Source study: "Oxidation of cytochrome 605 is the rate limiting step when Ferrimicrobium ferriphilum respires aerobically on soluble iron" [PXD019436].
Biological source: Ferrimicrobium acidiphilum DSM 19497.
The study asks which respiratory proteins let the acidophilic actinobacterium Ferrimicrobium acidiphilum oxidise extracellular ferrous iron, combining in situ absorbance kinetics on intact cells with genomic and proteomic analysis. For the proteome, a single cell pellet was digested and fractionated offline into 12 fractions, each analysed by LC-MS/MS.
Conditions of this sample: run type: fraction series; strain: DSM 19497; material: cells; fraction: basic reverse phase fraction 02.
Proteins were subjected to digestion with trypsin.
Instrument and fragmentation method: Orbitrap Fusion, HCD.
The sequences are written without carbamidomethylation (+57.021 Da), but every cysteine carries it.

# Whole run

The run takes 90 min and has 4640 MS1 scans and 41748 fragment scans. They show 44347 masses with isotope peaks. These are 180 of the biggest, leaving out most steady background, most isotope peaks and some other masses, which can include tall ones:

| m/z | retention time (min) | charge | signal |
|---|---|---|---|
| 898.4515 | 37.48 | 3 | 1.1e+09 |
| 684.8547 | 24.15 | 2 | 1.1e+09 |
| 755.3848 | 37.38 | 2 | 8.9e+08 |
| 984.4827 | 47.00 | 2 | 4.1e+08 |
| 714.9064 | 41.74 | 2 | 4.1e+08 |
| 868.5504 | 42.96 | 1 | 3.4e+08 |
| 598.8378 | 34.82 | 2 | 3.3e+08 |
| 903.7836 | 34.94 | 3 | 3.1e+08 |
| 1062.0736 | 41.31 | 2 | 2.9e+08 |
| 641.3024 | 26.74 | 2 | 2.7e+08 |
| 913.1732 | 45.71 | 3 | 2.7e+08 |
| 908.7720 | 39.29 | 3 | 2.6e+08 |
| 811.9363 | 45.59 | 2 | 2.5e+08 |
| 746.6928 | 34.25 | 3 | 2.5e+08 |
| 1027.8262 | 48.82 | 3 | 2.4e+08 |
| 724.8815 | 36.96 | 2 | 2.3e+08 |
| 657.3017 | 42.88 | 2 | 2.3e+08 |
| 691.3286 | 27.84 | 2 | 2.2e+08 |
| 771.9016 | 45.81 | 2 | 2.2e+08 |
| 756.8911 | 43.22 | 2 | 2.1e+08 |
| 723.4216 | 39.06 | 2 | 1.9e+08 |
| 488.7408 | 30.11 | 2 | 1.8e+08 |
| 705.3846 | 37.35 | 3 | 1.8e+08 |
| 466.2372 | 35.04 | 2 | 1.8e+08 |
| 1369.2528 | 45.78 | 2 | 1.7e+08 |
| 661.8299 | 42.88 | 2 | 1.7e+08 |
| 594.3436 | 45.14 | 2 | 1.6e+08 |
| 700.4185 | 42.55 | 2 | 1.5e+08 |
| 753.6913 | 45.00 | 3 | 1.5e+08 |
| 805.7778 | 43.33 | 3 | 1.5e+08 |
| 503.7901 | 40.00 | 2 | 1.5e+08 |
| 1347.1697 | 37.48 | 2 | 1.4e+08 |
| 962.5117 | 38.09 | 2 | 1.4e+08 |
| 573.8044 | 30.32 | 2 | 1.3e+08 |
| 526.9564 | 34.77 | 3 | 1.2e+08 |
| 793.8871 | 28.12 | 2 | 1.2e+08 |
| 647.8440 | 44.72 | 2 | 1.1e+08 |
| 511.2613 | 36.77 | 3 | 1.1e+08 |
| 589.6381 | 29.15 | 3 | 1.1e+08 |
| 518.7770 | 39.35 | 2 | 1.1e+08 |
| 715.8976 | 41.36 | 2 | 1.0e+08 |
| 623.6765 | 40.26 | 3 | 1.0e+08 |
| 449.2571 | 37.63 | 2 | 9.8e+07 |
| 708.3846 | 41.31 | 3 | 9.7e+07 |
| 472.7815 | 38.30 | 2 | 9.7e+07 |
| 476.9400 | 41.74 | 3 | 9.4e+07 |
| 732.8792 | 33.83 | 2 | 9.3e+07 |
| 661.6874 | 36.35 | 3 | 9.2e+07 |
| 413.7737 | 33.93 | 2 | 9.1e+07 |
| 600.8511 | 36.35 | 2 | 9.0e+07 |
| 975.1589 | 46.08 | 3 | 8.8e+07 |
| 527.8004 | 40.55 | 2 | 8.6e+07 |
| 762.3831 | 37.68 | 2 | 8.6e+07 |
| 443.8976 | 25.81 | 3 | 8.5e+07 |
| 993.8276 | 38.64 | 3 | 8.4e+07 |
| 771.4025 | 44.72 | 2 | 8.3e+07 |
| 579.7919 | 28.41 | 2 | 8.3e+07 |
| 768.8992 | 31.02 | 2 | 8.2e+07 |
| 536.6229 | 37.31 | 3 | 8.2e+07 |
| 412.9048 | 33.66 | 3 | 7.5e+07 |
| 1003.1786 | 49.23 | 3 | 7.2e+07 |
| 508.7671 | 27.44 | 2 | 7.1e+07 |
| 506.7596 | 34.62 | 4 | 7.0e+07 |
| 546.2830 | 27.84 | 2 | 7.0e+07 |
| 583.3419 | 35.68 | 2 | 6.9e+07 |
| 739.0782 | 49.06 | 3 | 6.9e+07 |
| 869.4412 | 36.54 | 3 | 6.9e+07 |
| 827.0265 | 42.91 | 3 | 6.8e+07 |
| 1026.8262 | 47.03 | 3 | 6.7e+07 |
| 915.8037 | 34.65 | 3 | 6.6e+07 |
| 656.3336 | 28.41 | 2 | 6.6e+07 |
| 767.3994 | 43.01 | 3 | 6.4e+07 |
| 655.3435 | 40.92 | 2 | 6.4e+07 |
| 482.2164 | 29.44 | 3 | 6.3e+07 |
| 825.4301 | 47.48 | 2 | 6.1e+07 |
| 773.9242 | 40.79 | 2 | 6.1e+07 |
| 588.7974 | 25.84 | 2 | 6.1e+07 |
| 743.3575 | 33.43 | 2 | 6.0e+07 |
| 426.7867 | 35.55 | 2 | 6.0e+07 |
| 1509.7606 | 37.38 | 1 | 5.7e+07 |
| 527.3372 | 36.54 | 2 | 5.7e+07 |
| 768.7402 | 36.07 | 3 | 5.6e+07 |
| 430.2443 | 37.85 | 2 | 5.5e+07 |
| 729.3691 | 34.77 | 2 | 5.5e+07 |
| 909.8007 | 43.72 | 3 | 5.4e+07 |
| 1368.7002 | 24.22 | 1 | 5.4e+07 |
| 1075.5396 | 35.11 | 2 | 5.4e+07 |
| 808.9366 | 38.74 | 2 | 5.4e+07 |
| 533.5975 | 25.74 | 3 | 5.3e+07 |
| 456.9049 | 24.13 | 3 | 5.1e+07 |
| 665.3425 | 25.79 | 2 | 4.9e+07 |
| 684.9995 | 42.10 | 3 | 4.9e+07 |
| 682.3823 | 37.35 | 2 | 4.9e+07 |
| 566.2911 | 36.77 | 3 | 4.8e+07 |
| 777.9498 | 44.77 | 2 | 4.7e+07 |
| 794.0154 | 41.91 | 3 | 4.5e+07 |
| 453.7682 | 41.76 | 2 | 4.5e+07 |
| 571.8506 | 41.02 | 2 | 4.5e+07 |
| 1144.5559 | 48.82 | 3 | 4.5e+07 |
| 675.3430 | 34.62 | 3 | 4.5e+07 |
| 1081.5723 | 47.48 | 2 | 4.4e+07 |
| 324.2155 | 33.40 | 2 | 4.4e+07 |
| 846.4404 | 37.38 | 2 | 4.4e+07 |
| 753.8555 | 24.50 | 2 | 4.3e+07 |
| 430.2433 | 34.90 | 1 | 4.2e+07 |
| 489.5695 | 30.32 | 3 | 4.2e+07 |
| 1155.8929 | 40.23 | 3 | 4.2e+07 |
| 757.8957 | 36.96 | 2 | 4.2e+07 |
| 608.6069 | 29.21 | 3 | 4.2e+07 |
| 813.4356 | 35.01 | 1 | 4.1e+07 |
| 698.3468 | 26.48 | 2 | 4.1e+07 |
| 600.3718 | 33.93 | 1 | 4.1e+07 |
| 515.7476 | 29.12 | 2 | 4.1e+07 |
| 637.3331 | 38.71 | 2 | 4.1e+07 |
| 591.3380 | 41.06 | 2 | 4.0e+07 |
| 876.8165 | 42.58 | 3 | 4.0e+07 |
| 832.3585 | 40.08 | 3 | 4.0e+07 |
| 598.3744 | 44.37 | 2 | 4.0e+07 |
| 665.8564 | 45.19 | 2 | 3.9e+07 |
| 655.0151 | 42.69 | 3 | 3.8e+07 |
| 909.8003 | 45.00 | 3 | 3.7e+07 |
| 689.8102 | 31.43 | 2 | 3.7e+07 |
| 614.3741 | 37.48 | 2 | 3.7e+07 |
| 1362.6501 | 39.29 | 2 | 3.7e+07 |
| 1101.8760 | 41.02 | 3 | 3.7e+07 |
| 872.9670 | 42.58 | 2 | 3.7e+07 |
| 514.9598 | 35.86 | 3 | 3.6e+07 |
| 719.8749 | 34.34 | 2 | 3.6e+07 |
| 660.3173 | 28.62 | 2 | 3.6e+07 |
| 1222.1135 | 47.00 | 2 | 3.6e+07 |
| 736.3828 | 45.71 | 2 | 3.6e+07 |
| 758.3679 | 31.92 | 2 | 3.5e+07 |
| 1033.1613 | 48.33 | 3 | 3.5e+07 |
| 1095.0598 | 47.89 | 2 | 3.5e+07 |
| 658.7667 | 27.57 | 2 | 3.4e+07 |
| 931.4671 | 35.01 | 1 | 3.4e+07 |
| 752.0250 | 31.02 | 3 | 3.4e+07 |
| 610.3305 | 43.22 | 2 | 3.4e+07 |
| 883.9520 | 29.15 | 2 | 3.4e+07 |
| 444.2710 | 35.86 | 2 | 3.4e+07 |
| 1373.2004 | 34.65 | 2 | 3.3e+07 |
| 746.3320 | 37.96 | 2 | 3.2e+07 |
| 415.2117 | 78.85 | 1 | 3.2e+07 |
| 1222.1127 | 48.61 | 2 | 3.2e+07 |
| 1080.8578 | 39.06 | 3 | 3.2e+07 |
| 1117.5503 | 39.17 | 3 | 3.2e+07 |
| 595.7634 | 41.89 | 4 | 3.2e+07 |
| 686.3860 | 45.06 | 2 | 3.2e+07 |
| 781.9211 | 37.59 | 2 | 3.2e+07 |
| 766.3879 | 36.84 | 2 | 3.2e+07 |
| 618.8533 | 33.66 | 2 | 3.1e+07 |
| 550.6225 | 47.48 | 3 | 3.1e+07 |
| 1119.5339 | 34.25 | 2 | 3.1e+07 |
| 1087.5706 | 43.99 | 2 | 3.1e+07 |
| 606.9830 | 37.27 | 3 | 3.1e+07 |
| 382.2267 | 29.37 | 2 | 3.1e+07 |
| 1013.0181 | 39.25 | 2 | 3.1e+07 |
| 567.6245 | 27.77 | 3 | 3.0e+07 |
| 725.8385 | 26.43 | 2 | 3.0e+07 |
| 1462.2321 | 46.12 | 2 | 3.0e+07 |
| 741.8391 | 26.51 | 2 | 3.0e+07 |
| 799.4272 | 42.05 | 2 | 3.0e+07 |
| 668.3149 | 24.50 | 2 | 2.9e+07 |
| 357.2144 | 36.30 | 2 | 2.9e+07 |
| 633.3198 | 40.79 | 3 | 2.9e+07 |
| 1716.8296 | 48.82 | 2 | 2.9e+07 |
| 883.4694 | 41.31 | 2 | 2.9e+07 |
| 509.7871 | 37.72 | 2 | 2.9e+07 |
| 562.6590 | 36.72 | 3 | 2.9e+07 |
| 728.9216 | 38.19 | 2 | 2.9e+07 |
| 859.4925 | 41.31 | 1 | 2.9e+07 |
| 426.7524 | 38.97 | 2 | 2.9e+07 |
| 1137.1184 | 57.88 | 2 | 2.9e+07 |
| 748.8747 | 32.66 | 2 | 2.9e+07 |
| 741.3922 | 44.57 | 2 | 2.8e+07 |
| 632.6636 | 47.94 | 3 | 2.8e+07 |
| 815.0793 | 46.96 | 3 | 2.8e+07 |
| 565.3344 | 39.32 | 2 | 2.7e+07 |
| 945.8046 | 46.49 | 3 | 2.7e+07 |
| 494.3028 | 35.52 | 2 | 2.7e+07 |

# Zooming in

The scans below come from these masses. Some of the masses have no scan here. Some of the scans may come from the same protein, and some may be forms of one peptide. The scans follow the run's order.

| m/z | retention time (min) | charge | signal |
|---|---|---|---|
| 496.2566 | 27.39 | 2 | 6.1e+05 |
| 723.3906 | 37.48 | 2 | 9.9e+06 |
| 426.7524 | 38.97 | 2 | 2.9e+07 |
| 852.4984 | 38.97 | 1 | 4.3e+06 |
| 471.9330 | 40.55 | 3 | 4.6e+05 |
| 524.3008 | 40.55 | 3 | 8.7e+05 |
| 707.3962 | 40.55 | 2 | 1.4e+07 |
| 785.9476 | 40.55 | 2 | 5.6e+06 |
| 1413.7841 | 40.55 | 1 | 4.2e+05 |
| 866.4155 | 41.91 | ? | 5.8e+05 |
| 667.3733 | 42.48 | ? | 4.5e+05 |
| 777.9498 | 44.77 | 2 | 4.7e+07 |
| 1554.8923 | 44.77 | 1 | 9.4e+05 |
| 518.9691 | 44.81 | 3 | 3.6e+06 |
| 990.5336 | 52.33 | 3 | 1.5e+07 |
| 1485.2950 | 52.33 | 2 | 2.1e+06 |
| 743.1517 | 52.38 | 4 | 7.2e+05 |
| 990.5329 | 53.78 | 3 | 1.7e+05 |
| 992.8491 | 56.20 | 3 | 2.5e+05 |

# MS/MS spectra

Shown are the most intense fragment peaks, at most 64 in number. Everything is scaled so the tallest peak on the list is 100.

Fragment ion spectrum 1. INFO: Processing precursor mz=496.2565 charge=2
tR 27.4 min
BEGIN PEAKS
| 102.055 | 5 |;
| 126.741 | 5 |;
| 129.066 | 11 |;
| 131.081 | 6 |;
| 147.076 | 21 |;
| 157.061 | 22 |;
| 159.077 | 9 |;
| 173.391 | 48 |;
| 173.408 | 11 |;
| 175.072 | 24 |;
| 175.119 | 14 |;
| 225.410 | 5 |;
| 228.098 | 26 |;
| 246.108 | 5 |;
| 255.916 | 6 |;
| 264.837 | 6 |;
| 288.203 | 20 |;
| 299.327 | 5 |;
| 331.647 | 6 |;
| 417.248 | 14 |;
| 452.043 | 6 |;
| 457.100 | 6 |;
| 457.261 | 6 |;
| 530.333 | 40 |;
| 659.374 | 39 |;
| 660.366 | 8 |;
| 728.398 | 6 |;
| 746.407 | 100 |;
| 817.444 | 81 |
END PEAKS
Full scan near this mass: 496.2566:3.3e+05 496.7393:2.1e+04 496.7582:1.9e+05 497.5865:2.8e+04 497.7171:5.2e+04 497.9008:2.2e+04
Putative peptide: SSASELQ[Deamidated]LR
Reliability: near certain, 99%
Interpreted peaks: 102.055 immonium E; 131.081 internal-SA-CO; 147.076 a2; 157.061 b2-H2O; 159.077 internal-SA; 175.072 b2; 175.119 y1; 228.098 b3-H2O; 246.108 b3; 288.203 y2; 417.248 y3; 530.333 y4; 659.374 y5; 728.398 y6-H2O; 746.407 y6; 817.444 y7

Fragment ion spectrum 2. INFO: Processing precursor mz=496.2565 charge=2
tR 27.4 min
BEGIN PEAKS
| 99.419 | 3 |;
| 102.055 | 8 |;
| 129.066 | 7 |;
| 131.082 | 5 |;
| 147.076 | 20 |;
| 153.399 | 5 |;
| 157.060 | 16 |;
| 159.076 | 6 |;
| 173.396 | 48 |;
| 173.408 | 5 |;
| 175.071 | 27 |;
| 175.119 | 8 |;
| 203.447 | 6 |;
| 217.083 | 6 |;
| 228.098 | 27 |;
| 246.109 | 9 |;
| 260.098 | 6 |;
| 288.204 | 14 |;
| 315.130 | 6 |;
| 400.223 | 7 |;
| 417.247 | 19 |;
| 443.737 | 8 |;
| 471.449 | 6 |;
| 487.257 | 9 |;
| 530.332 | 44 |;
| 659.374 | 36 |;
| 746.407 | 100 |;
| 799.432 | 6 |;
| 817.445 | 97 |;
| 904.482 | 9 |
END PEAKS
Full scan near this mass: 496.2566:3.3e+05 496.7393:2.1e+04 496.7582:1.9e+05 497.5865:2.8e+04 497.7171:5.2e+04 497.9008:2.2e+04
The same precursor as scan 1 and at about the same time. Recurring here: scan 1's b3, y1, y2, y3, y4, y5, y6 and y7.
Putative peptide: SSASELQ[Deamidated]LR
Reliability: near certain, 99%
Interpreted peaks: 102.055 immonium E; 131.082 internal-SA-CO; 147.076 a2; 157.060 b2-H2O; 159.076 internal-SA; 175.071 b2; 175.119 y1; 217.083 internal-SE; 228.098 b3-H2O; 246.109 b3; 288.204 y2; 315.130 b4-H2O; 400.223 y3-NH3; 417.247 y3; 443.737 y8-H2O²⁺; 487.257 prec-H2O²⁺; 530.332 y4; 659.374 y5; 746.407 y6; 799.432 y7-H2O; 817.445 y7; 904.482 y8

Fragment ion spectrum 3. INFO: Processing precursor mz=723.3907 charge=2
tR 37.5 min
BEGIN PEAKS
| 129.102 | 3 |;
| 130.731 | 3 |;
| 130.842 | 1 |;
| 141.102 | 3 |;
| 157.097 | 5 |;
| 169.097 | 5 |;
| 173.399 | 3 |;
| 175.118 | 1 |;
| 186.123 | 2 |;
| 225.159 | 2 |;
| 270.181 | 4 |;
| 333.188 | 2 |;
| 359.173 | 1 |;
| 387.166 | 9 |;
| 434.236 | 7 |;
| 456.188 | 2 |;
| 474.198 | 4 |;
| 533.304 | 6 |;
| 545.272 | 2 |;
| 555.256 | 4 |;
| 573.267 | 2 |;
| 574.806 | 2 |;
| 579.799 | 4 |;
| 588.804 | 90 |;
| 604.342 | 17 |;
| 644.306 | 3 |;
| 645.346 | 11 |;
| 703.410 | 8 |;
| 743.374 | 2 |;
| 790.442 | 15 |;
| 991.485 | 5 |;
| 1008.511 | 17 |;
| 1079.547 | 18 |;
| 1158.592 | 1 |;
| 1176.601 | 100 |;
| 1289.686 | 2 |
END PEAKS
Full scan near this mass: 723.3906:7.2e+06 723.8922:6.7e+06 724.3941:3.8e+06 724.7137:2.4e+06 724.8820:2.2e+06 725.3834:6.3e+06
Putative peptide: GVIPAW[Dioxidation]SVAVTGTR
Reliability: very likely, 90%
Interpreted peaks: 129.102 a2; 141.102 internal-PA-CO; 157.097 b2; 169.097 internal-PA; 175.118 y1; 270.181 b3; 333.188 y3; 387.166 internal-PAW[Dioxidation]; 434.236 y4; 474.198 internal-PAW[Dioxidation]S; 533.304 y5; 573.267 internal-PAW[Dioxidation]SV; 579.799 y11-H2O²⁺; 588.804 y11²⁺; 604.342 y6; 644.306 internal-PAW[Dioxidation]SVA; 645.346 y12²⁺; 703.410 y7; 743.374 b7; 790.442 y8; 991.485 y9-NH3; 1008.511 y9; 1079.547 y10; 1158.592 y11-H2O; 1176.601 y11; 1289.686 y12

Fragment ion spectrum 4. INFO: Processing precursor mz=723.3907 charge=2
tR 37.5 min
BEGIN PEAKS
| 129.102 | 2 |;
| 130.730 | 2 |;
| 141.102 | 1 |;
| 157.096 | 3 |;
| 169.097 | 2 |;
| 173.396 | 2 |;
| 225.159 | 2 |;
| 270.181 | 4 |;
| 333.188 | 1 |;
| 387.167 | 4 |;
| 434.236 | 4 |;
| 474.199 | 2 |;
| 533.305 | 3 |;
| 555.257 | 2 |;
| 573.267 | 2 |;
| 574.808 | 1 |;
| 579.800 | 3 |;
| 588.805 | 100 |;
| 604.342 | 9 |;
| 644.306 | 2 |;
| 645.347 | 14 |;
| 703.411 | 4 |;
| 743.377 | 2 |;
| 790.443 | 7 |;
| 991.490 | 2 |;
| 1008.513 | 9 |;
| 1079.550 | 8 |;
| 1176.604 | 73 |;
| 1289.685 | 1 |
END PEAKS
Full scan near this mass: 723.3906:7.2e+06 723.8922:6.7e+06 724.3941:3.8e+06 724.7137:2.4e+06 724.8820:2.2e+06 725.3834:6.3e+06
The same precursor as scan 3 and at about the same time. Recurring here: scan 3's y7, y8, y9, y10, y11, y11²⁺, y12 and y12²⁺.
Putative peptide: GVIPAW[Dioxidation]SVAVTGTR
Reliability: very likely, 90%
Interpreted peaks: 129.102 a2; 141.102 internal-PA-CO; 157.096 b2; 169.097 internal-PA; 270.181 b3; 333.188 y3; 387.167 internal-PAW[Dioxidation]; 434.236 y4; 474.199 internal-PAW[Dioxidation]S; 533.305 y5; 573.267 internal-PAW[Dioxidation]SV; 579.800 y11-H2O²⁺; 588.805 y11²⁺; 604.342 y6; 644.306 internal-PAW[Dioxidation]SVA; 645.347 y12²⁺; 703.411 y7; 743.377 b7; 790.443 y8; 991.490 y9-NH3; 1008.513 y9; 1079.550 y10; 1176.604 y11; 1289.685 y12

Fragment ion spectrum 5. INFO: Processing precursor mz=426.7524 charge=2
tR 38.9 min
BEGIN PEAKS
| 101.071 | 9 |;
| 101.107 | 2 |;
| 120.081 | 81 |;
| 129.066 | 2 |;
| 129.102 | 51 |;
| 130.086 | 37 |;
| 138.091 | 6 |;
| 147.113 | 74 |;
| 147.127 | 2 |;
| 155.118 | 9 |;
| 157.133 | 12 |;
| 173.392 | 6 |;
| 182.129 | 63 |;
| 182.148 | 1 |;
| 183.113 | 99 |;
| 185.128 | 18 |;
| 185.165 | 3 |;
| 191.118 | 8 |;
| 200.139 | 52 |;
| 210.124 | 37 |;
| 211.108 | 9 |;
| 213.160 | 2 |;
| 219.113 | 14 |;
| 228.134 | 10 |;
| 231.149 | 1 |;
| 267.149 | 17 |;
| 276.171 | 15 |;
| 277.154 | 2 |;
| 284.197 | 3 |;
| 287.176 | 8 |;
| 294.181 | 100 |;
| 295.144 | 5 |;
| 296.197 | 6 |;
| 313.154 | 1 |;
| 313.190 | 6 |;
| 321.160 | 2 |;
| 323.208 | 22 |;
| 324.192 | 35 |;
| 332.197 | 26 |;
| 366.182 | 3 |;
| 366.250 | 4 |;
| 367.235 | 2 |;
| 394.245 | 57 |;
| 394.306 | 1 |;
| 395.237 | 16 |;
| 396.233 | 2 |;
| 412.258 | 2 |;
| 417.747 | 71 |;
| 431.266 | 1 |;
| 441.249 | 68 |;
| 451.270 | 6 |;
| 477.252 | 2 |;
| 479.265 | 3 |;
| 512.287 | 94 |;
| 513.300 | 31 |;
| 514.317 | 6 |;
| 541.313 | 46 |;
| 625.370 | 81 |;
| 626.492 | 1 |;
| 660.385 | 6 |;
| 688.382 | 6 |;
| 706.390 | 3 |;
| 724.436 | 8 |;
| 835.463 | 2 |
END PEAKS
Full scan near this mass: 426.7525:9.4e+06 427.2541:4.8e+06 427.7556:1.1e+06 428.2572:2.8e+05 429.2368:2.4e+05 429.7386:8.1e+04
Putative peptide: QVLAFFK
Reliability: near certain, 99%
Interpreted peaks: 101.071 a1; 101.107 immonium K; 120.081 immonium F; 129.102 y1-H2O; 130.086 y1-NH3; 147.113 y1; 157.133 internal-LA-CO; 185.128 internal-LA; 185.165 internal-VL-CO; 191.118 internal-AF-CO; 200.139 a2; 210.124 b2-H2O; 211.108 b2-NH3; 213.160 internal-VL; 219.113 internal-AF; 228.134 b2; 267.149 internal-FF-CO; 276.171 y2-H2O; 277.154 y2-NH3; 284.197 internal-VLA; 294.181 y2; 295.144 internal-FF; 313.190 y5²⁺; 323.208 b3-H2O; 324.192 b3-NH3; 332.197 internal-LAF; 366.182 internal-AFF; 394.245 b4-H2O; 412.258 b4; 417.747 prec-H2O²⁺; 431.266 internal-VLAF; 441.249 y3; 479.265 internal-LAFF; 512.287 y4; 541.313 b5-H2O; 625.370 y5; 688.382 b6-H2O; 706.390 b6; 724.436 y6

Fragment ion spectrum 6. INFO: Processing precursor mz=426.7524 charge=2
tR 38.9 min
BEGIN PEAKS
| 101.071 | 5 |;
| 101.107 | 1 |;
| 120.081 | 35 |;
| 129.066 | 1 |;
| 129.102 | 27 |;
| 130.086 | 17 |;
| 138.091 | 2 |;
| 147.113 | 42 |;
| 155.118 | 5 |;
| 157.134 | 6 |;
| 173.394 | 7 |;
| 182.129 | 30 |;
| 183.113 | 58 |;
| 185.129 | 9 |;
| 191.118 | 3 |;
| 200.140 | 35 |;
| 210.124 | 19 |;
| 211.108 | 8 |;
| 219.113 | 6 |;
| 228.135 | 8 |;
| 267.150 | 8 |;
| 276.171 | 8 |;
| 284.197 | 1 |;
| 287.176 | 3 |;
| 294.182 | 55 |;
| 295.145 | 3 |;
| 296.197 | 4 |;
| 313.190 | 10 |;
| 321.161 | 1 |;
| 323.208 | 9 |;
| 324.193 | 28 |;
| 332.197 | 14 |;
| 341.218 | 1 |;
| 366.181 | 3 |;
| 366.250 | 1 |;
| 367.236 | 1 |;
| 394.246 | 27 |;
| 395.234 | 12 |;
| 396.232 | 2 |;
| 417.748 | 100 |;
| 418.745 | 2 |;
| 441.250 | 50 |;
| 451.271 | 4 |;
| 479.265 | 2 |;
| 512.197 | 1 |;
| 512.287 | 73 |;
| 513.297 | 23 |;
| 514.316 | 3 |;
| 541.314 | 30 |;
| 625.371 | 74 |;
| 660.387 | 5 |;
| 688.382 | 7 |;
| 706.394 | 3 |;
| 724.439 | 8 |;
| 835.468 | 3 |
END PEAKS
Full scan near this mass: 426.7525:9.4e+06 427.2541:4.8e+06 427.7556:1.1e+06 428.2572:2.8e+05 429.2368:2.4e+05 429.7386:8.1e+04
The same precursor as scan 5 and at about the same time. Recurring here: that scan's b6, y1, y2, y3, y4, y5, y5²⁺ and y6.
Putative peptide: QVLAFFK
Reliability: near certain, 99%
Interpreted peaks: 101.071 a1; 101.107 immonium K; 120.081 immonium F; 129.102 y1-H2O; 130.086 y1-NH3; 147.113 y1; 157.134 internal-LA-CO; 185.129 internal-LA; 191.118 internal-AF-CO; 200.140 a2; 210.124 b2-H2O; 211.108 b2-NH3; 219.113 internal-AF; 228.135 b2; 267.150 internal-FF-CO; 276.171 y2-H2O; 284.197 internal-VLA; 294.182 y2; 295.145 internal-FF; 313.190 y5²⁺; 323.208 b3-H2O; 324.193 b3-NH3; 332.197 internal-LAF; 341.218 b3; 366.181 internal-AFF; 394.246 b4-H2O; 395.234 b4-NH3; 417.748 prec-H2O²⁺; 441.250 y3; 479.265 internal-LAFF; 512.287 y4; 541.314 b5-H2O; 625.371 y5; 688.382 b6-H2O; 706.394 b6; 724.439 y6

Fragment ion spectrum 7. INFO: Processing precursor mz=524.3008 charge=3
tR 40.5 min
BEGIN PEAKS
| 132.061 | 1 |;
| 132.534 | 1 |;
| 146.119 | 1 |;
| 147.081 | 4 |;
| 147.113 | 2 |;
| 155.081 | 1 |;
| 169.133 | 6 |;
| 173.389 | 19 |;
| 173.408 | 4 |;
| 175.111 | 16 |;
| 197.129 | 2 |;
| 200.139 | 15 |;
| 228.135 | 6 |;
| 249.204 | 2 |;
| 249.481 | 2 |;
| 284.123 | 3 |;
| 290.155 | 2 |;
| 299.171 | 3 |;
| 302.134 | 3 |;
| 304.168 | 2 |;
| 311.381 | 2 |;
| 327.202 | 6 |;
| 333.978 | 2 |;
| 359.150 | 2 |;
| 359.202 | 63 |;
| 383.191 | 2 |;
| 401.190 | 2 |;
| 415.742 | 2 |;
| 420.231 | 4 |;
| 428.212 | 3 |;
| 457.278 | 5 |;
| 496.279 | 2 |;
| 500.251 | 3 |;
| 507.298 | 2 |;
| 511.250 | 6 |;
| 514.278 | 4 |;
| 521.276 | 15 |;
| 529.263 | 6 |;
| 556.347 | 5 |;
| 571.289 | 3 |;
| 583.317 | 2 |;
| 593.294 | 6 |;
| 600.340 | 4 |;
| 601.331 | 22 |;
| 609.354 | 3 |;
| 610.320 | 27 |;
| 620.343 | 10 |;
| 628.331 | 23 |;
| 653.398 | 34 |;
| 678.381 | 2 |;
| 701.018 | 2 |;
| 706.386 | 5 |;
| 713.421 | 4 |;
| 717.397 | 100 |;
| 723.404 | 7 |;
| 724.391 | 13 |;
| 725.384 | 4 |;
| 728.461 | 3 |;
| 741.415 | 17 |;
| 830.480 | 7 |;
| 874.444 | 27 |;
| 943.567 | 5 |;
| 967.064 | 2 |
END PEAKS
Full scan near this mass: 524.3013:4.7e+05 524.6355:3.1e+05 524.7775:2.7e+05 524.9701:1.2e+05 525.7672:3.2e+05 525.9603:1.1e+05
Putative peptide: NIAETVLIPVGM[Oxidation]VAK
Reliability: near certain, 99%
Interpreted peaks: 147.113 y1; 169.133 internal-PV-CO; 197.129 internal-PV; 200.139 a2; 228.135 b2; 284.123 internal-AET-H2O; 299.171 b3; 302.134 internal-AET; 327.202 y7-CH4SO²⁺; 359.202 y7²⁺; 415.742 y8²⁺; 428.212 b4; 457.278 y5-CH4SO; 500.251 internal-PVGM[Oxidation]V; 511.250 b5-H2O; 521.276 y5; 529.263 b5; 556.347 y6-CH4SO; 571.289 internal-PVGM[Oxidation]VA; 600.340 a6; 610.320 b6-H2O; 620.343 y6; 628.331 b6; 653.398 y7-CH4SO; 713.421 a7; 717.397 y7; 723.404 b7-H2O; 724.391 b7-NH3; 741.415 b7; 830.480 y8; 943.567 y9

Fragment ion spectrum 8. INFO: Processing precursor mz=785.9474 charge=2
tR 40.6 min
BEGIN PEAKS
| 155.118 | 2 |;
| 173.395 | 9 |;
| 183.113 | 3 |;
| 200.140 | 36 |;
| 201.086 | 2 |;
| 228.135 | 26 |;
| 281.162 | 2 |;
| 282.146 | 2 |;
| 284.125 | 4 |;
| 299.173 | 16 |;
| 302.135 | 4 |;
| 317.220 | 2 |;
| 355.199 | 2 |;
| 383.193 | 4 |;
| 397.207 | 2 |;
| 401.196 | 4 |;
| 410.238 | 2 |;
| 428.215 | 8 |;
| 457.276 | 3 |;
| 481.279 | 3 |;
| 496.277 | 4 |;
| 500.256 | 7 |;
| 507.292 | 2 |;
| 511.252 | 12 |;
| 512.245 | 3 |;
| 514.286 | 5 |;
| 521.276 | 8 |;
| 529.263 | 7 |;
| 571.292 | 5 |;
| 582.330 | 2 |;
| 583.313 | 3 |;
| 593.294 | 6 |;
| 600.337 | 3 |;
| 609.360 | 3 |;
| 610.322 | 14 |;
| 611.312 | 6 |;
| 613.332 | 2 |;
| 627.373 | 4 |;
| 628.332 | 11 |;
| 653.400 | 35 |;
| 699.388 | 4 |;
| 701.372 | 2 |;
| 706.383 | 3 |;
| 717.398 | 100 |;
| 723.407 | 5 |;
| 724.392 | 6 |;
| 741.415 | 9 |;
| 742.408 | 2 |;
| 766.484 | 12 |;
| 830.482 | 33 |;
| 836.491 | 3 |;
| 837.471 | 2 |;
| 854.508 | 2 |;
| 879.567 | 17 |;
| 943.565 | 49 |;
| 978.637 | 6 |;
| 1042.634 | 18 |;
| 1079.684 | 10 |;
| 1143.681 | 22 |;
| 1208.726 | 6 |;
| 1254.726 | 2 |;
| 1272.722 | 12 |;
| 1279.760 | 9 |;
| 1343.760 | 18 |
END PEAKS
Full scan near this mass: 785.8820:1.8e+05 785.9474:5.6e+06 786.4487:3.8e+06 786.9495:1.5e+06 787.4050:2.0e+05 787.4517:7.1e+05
The same neutral mass as scan 7, in a different charge state and at about the same time. Recurring here: that scan's b4, b5, b6, b7, y5, y7, y8 and y9.
Putative peptide: NIAETVLIPVGM[Oxidation]VAK
Reliability: near certain, 99%
Interpreted peaks: 200.140 a2; 201.086 internal-AE; 228.135 b2; 281.162 b3-H2O; 282.146 b3-NH3; 284.125 internal-AET-H2O; 299.173 b3; 302.135 internal-AET; 317.220 y3; 428.215 b4; 457.276 y5-CH4SO; 500.256 internal-PVGM[Oxidation]V; 511.252 b5-H2O; 521.276 y5; 529.263 b5; 571.292 internal-PVGM[Oxidation]VA; 600.337 a6; 610.322 b6-H2O; 628.332 b6; 653.400 y7-CH4SO; 717.398 y7; 723.407 b7-H2O; 724.392 b7-NH3; 741.415 b7; 766.484 y8-CH4SO; 830.482 y8; 836.491 b8-H2O; 837.471 b8-NH3; 879.567 y9-CH4SO; 943.565 y9; 978.637 y10-CH4SO; 1042.634 y10; 1079.684 y11-CH4SO; 1143.681 y11; 1208.726 y12-CH4SO; 1254.726 y12-H2O; 1272.722 y12; 1279.760 y13-CH4SO; 1343.760 y13

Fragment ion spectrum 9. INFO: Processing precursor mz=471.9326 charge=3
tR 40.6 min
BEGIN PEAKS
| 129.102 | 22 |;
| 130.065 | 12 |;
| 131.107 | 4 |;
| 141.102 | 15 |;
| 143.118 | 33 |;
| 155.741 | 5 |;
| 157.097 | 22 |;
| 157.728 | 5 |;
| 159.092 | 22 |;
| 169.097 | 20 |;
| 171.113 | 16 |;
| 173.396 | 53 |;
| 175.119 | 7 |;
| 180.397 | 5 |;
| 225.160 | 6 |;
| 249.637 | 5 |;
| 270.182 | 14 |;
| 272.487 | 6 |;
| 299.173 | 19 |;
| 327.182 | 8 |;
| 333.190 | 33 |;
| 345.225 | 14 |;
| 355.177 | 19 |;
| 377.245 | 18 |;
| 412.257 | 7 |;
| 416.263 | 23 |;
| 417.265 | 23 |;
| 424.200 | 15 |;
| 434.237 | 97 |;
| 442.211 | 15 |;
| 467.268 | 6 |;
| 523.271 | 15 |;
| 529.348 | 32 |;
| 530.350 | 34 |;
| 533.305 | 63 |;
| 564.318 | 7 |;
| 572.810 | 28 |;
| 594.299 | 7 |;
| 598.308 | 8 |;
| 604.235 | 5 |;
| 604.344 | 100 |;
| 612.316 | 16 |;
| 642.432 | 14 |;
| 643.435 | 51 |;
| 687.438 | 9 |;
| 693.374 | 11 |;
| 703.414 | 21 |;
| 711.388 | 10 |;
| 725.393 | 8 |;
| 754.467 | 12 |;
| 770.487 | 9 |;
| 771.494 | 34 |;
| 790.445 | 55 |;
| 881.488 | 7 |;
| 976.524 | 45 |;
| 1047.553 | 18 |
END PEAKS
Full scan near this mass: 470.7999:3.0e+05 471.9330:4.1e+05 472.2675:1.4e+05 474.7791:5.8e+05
Against scan 3, this peptide measures about 31.99 Da lighter. Recurring here: that scan's b3, y1, y3, y4, y5, y6, y7 and y8. Moved by the same mass, divided by the ion's charge: scan 3's b7 to 711.388, y9 to 976.524, y10 to 1047.553, y11²⁺ to 572.810.
Putative peptide: GVIPAWSVAVTGTR
Reliability: near certain, 99%
Interpreted peaks: 129.102 a2; 141.102 internal-PA-CO; 157.097 b2; 159.092 immonium W; 169.097 internal-PA; 175.119 y1; 270.182 b3; 333.190 y3; 355.177 internal-PAW; 434.237 y4; 442.211 internal-PAWS; 533.305 y5; 572.810 y11²⁺; 604.344 y6; 612.316 internal-PAWSVA; 693.374 b7-H2O; 703.414 y7; 711.388 b7; 790.445 y8; 881.488 b9; 976.524 y9; 1047.553 y10
Probably mixed in: GLQLLAGLR/2 at m/z 470.80, with 171.113 b2; 299.173 b3; 345.225 y3; 412.257 b4; 416.263 y4; 529.348 y5; 642.432 y6; 770.487 y7

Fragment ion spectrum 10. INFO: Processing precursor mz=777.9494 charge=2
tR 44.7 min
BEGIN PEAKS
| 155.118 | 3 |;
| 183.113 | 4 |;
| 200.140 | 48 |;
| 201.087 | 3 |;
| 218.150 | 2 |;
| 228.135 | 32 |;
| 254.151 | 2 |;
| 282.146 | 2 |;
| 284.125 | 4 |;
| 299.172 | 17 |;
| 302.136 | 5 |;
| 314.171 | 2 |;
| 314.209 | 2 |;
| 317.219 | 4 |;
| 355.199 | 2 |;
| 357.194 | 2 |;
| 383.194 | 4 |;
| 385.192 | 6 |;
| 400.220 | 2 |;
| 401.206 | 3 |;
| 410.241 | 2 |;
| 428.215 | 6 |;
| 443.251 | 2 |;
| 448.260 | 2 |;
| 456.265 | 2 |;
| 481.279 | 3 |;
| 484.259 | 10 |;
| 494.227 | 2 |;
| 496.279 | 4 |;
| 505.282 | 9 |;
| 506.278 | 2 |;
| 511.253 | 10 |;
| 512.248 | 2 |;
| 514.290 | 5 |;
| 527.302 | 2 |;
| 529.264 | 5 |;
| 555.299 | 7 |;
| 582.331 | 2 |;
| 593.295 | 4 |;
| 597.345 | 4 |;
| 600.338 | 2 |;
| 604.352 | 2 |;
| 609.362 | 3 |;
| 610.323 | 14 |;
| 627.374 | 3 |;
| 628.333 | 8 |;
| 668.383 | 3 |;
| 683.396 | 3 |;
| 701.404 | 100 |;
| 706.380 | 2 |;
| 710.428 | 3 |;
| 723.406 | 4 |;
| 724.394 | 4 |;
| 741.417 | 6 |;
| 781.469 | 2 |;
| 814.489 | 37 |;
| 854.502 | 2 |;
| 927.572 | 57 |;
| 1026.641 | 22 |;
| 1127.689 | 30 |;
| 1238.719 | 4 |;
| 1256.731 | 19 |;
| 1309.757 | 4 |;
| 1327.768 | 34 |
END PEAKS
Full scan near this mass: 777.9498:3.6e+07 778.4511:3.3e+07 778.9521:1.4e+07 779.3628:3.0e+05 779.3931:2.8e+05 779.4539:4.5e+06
Against scan 8, this peptide measures about 16.00 Da lighter. Recurring here: scan 8's b2, b3, b4, b5, b6, b7 and y3. Shifted by that mass: scan 8's y5 to 505.282, y7 to 701.404, y8 to 814.489, y9 to 927.572, y10 to 1026.641.
Putative peptide: NIAETVLIPVGMVAK
Reliability: near certain, 99%
Interpreted peaks: 200.140 a2; 201.087 internal-AE; 218.150 y2; 228.135 b2; 254.151 internal-PVG; 282.146 b3-NH3; 284.125 internal-AET-H2O; 299.172 b3; 302.136 internal-AET; 314.171 internal-IAE; 314.209 internal-TVL; 317.219 y3; 385.192 internal-PVGM; 400.220 a4; 401.206 internal-AETV; 428.215 b4; 443.251 internal-ETVL; 448.260 y4; 484.259 internal-PVGMV; 505.282 y5; 511.253 b5-H2O; 529.264 b5; 555.299 internal-PVGMVA; 600.338 a6; 604.352 y6; 610.323 b6-H2O; 628.333 b6; 701.404 y7; 723.406 b7-H2O; 724.394 b7-NH3; 741.417 b7; 814.489 y8; 854.502 b8; 927.572 y9; 1026.641 y10; 1127.689 y11; 1238.719 y12-H2O; 1256.731 y12; 1309.757 y13-H2O; 1327.768 y13

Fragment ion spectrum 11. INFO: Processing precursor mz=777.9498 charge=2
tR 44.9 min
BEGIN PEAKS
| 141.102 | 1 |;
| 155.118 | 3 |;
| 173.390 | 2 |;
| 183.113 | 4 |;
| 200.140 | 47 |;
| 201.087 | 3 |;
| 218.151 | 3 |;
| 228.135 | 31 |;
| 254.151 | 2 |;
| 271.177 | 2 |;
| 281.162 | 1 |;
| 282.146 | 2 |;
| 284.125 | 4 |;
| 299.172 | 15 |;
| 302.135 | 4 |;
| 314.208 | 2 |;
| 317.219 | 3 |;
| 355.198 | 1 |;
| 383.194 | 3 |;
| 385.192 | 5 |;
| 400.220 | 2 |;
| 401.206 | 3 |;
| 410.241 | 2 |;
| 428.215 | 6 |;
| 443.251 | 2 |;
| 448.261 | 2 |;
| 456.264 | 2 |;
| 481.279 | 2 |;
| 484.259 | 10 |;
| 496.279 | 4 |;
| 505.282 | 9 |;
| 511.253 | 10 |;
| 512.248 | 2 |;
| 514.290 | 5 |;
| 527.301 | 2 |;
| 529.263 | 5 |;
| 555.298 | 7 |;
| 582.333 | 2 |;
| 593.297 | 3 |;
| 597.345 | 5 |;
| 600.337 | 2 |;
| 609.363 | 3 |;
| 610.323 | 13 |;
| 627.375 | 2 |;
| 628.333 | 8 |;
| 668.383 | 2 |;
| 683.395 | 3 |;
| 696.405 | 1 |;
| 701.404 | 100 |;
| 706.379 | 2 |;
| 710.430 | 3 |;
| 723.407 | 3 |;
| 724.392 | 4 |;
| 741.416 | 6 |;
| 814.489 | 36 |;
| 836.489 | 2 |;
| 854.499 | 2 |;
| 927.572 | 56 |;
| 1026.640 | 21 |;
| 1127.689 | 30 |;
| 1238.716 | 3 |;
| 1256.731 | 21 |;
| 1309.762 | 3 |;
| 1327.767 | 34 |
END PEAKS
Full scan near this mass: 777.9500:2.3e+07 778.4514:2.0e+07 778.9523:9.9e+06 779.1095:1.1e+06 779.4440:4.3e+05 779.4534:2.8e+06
Same precursor as scan 10 and at about the same time. The peaks in common include scan 10's y5, y7, y8, y9, y10, y11, y12 and y13.
Putative peptide: NIAETVLIPVGMVAK
Reliability: near certain, 99%
Interpreted peaks: 200.140 a2; 201.087 internal-AE; 218.151 y2; 228.135 b2; 254.151 internal-PVG; 271.177 a3; 281.162 b3-H2O; 282.146 b3-NH3; 284.125 internal-AET-H2O; 299.172 b3; 302.135 internal-AET; 314.208 internal-TVL; 317.219 y3; 385.192 internal-PVGM; 400.220 a4; 401.206 internal-AETV; 428.215 b4; 443.251 internal-ETVL; 448.261 y4; 484.259 internal-PVGMV; 505.282 y5; 511.253 b5-H2O; 529.263 b5; 555.298 internal-PVGMVA; 600.337 a6; 610.323 b6-H2O; 628.333 b6; 701.404 y7; 723.407 b7-H2O; 724.392 b7-NH3; 741.416 b7; 814.489 y8; 836.489 b8-H2O; 854.499 b8; 927.572 y9; 1026.640 y10; 1127.689 y11; 1238.716 y12-H2O; 1256.731 y12; 1309.762 y13-H2O; 1327.767 y13

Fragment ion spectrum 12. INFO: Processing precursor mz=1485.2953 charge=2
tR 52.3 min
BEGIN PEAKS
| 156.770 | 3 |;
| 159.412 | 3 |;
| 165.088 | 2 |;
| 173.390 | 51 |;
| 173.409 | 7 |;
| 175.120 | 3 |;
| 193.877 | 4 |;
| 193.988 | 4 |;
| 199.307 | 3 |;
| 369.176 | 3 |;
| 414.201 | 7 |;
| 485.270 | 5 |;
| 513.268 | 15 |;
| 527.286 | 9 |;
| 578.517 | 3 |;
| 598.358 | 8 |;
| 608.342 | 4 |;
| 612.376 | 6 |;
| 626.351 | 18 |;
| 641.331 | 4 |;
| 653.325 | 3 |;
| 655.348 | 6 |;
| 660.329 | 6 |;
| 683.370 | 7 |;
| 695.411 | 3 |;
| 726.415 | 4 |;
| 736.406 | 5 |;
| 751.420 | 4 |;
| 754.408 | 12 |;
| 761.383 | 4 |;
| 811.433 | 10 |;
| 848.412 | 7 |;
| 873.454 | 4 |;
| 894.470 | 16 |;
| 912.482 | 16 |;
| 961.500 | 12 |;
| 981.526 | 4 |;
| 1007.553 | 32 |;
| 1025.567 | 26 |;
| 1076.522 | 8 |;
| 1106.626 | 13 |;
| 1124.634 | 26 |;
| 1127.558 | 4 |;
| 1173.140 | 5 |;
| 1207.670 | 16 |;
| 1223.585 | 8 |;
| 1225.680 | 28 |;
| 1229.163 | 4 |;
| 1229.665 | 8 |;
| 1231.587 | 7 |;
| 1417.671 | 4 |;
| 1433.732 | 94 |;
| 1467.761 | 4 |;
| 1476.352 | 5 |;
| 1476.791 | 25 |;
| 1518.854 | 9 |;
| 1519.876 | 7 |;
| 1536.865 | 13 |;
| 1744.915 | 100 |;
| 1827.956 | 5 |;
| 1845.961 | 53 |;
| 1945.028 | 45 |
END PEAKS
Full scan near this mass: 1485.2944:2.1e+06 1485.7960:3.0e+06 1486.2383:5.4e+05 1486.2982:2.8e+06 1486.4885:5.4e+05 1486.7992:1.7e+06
Putative peptide: VGEGAVIGAGTIVTPTIPIFDLSTGEELGR
Reliability: near certain, 99%
Interpreted peaks: 175.120 y1; 414.201 b5; 485.270 a6; 513.268 b6; 598.358 a7; 608.342 b7-H2O; 626.351 b7; 660.329 y6; 683.370 b8; 726.415 a9; 736.406 b9-H2O; 754.408 b9; 761.383 y7; 811.433 b10; 848.412 y8; 894.470 b11-H2O; 912.482 b11; 961.500 y9; 1007.553 b12-H2O; 1025.567 b12; 1076.522 y10; 1106.626 b13-H2O; 1124.634 b13; 1207.670 b14-H2O; 1223.585 y11; 1225.680 b14; 1229.163 y24²⁺; 1229.665 y24²⁺ M+1; 1433.732 y13; 1476.791 prec-NH3²⁺; 1518.854 b17-H2O; 1536.865 b17; 1744.915 y16; 1827.956 y17-H2O; 1845.961 y17; 1945.028 y18

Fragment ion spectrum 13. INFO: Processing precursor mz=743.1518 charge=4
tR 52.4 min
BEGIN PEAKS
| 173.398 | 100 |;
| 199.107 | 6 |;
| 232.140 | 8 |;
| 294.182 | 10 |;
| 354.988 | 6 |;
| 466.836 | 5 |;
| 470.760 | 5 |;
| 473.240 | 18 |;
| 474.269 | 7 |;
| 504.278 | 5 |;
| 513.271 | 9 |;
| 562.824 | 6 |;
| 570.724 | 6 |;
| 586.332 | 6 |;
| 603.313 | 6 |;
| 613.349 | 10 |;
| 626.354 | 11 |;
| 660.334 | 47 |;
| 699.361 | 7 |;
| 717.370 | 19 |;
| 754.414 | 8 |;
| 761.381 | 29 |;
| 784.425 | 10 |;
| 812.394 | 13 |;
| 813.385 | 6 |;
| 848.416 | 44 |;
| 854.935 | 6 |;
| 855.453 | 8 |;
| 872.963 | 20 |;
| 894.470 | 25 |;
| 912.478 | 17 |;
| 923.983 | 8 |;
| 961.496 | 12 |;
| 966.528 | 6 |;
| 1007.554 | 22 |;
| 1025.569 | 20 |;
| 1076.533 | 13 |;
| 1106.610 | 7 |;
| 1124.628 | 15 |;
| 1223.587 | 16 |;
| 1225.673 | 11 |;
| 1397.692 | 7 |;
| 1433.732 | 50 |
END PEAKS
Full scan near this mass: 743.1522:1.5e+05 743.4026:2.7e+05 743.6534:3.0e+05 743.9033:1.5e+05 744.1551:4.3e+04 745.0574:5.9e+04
Same neutral mass as scan 12, at another charge and at about the same time. Recurring here: scan 12's b14, y6, y7, y8, y9, y10, y11 and y13.
Putative peptide: VGEGAVIGAGTIVTPTIPIFDLSTGEELGR
Reliability: near certain, 99%
Interpreted peaks: 199.107 internal-TP; 232.140 y2; 473.240 internal-PIFD; 474.269 y4; 513.271 b6; 603.313 y5; 626.354 b7; 660.334 y6; 717.370 y13²⁺; 754.414 b9; 761.381 y7; 848.416 y8; 872.963 y16²⁺; 894.470 b11-H2O; 912.478 b11; 961.496 y9; 1007.554 b12-H2O; 1025.569 b12; 1076.533 y10; 1124.628 b13; 1223.587 y11; 1225.673 b14; 1433.732 y13

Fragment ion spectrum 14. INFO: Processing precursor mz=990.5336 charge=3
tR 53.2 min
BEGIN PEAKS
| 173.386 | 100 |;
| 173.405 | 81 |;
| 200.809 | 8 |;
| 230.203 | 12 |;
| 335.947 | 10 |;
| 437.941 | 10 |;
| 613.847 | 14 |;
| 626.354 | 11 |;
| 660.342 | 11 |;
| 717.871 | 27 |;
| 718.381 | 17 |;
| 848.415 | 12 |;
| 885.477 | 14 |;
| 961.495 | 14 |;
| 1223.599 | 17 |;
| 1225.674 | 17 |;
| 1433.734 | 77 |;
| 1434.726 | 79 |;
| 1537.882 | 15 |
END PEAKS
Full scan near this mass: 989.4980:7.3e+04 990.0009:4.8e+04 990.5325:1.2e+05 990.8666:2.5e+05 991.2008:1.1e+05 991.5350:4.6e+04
The same neutral mass as scan 13, at another charge. The peaks in common include that scan's b7, b14, y6, y8, y9, y11 and y13.
Putative peptide: VGEGAVIGAGTIVTPTIPIFDLSTGEELGR
Reliability: toss-up, 60%
Competing matches: none of these, toss-up, 40%
Interpreted peaks: 626.354 b7; 660.342 y6; 848.415 y8; 961.495 y9; 1223.599 y11; 1225.674 b14; 1433.734 y13; 1434.726 y13 M+1

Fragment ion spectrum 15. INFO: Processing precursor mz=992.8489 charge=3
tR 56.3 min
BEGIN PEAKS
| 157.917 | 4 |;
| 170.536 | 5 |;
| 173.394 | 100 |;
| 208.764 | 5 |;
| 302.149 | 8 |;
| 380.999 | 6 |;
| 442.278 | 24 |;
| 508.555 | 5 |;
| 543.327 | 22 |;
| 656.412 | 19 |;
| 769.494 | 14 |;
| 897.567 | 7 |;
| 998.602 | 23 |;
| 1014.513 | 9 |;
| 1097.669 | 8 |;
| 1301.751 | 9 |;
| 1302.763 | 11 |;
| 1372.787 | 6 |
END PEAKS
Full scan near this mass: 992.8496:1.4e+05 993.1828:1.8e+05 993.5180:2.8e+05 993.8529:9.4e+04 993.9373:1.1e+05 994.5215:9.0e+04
Putative peptide: TSGVQLEEAVDEFAQAGFVTQLITPVAR
Reliability: very likely, 90%
Interpreted peaks: 442.278 y4; 543.327 y5; 656.412 y6; 769.494 y7; 998.602 y9; 1014.513 b10; 1097.669 y10; 1301.751 y12; 1302.763 y12 M+1; 1372.787 y13

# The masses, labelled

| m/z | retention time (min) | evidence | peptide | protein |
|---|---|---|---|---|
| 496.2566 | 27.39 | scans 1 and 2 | SSASELQ[Deamidated]LR | Uncharacterized protein (A0A0D8FRH9) |
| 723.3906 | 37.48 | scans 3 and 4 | GVIPAW[Dioxidation]SVAVTGTR | dapD |
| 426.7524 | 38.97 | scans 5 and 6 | QVLAFFK | Uncharacterized protein (A0A0D8FRH9) |
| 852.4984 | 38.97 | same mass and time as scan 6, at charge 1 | QVLAFFK | Uncharacterized protein (A0A0D8FRH9) |
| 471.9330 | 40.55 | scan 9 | GVIPAWSVAVTGTR | dapD |
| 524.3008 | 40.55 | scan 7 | NIAETVLIPVGM[Oxidation]VAK | Uncharacterized protein (A0A0D8FRH9) |
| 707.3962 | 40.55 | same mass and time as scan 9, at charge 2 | GVIPAWSVAVTGTR | dapD |
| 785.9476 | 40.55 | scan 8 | NIAETVLIPVGM[Oxidation]VAK | Uncharacterized protein (A0A0D8FRH9) |
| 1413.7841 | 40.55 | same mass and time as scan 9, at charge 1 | GVIPAWSVAVTGTR | dapD |
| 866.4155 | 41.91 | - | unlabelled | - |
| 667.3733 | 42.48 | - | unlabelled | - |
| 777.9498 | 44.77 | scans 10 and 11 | NIAETVLIPVGMVAK | Uncharacterized protein (A0A0D8FRH9) |
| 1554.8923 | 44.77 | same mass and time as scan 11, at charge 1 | NIAETVLIPVGMVAK | Uncharacterized protein (A0A0D8FRH9) |
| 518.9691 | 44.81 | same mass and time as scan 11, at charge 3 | NIAETVLIPVGMVAK | Uncharacterized protein (A0A0D8FRH9) |
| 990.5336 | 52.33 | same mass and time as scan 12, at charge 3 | VGEGAVIGAGTIVTPTIPIFDLSTGEELGR | dapD |
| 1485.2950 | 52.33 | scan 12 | VGEGAVIGAGTIVTPTIPIFDLSTGEELGR | dapD |
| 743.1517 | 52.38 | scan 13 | VGEGAVIGAGTIVTPTIPIFDLSTGEELGR | dapD |
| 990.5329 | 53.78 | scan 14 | VGEGAVIGAGTIVTPTIPIFDLSTGEELGR (uncertain) | dapD, if the peptide is right |
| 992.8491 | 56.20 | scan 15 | TSGVQLEEAVDEFAQAGFVTQLITPVAR | priA2 |

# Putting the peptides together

- Scans 1, 2, 5, 6, 7, 8, 10 and 11: 3 peptides of Uncharacterized protein (FEAC_23670, A0A0D8FRH9). These scans cover residues 62-76, 102-108 and 154-162 of its 169 residues.
- Scans 3, 4, 9, 12 and 13: 2 peptides of 2,3,4,5-tetrahydropyridine-2,6-dicarboxylate N-succinyltransferase (dapD, A0A0D8FWR3). These scans cover residues 189-232 of its 274 residues. Scan 14 may belong here too.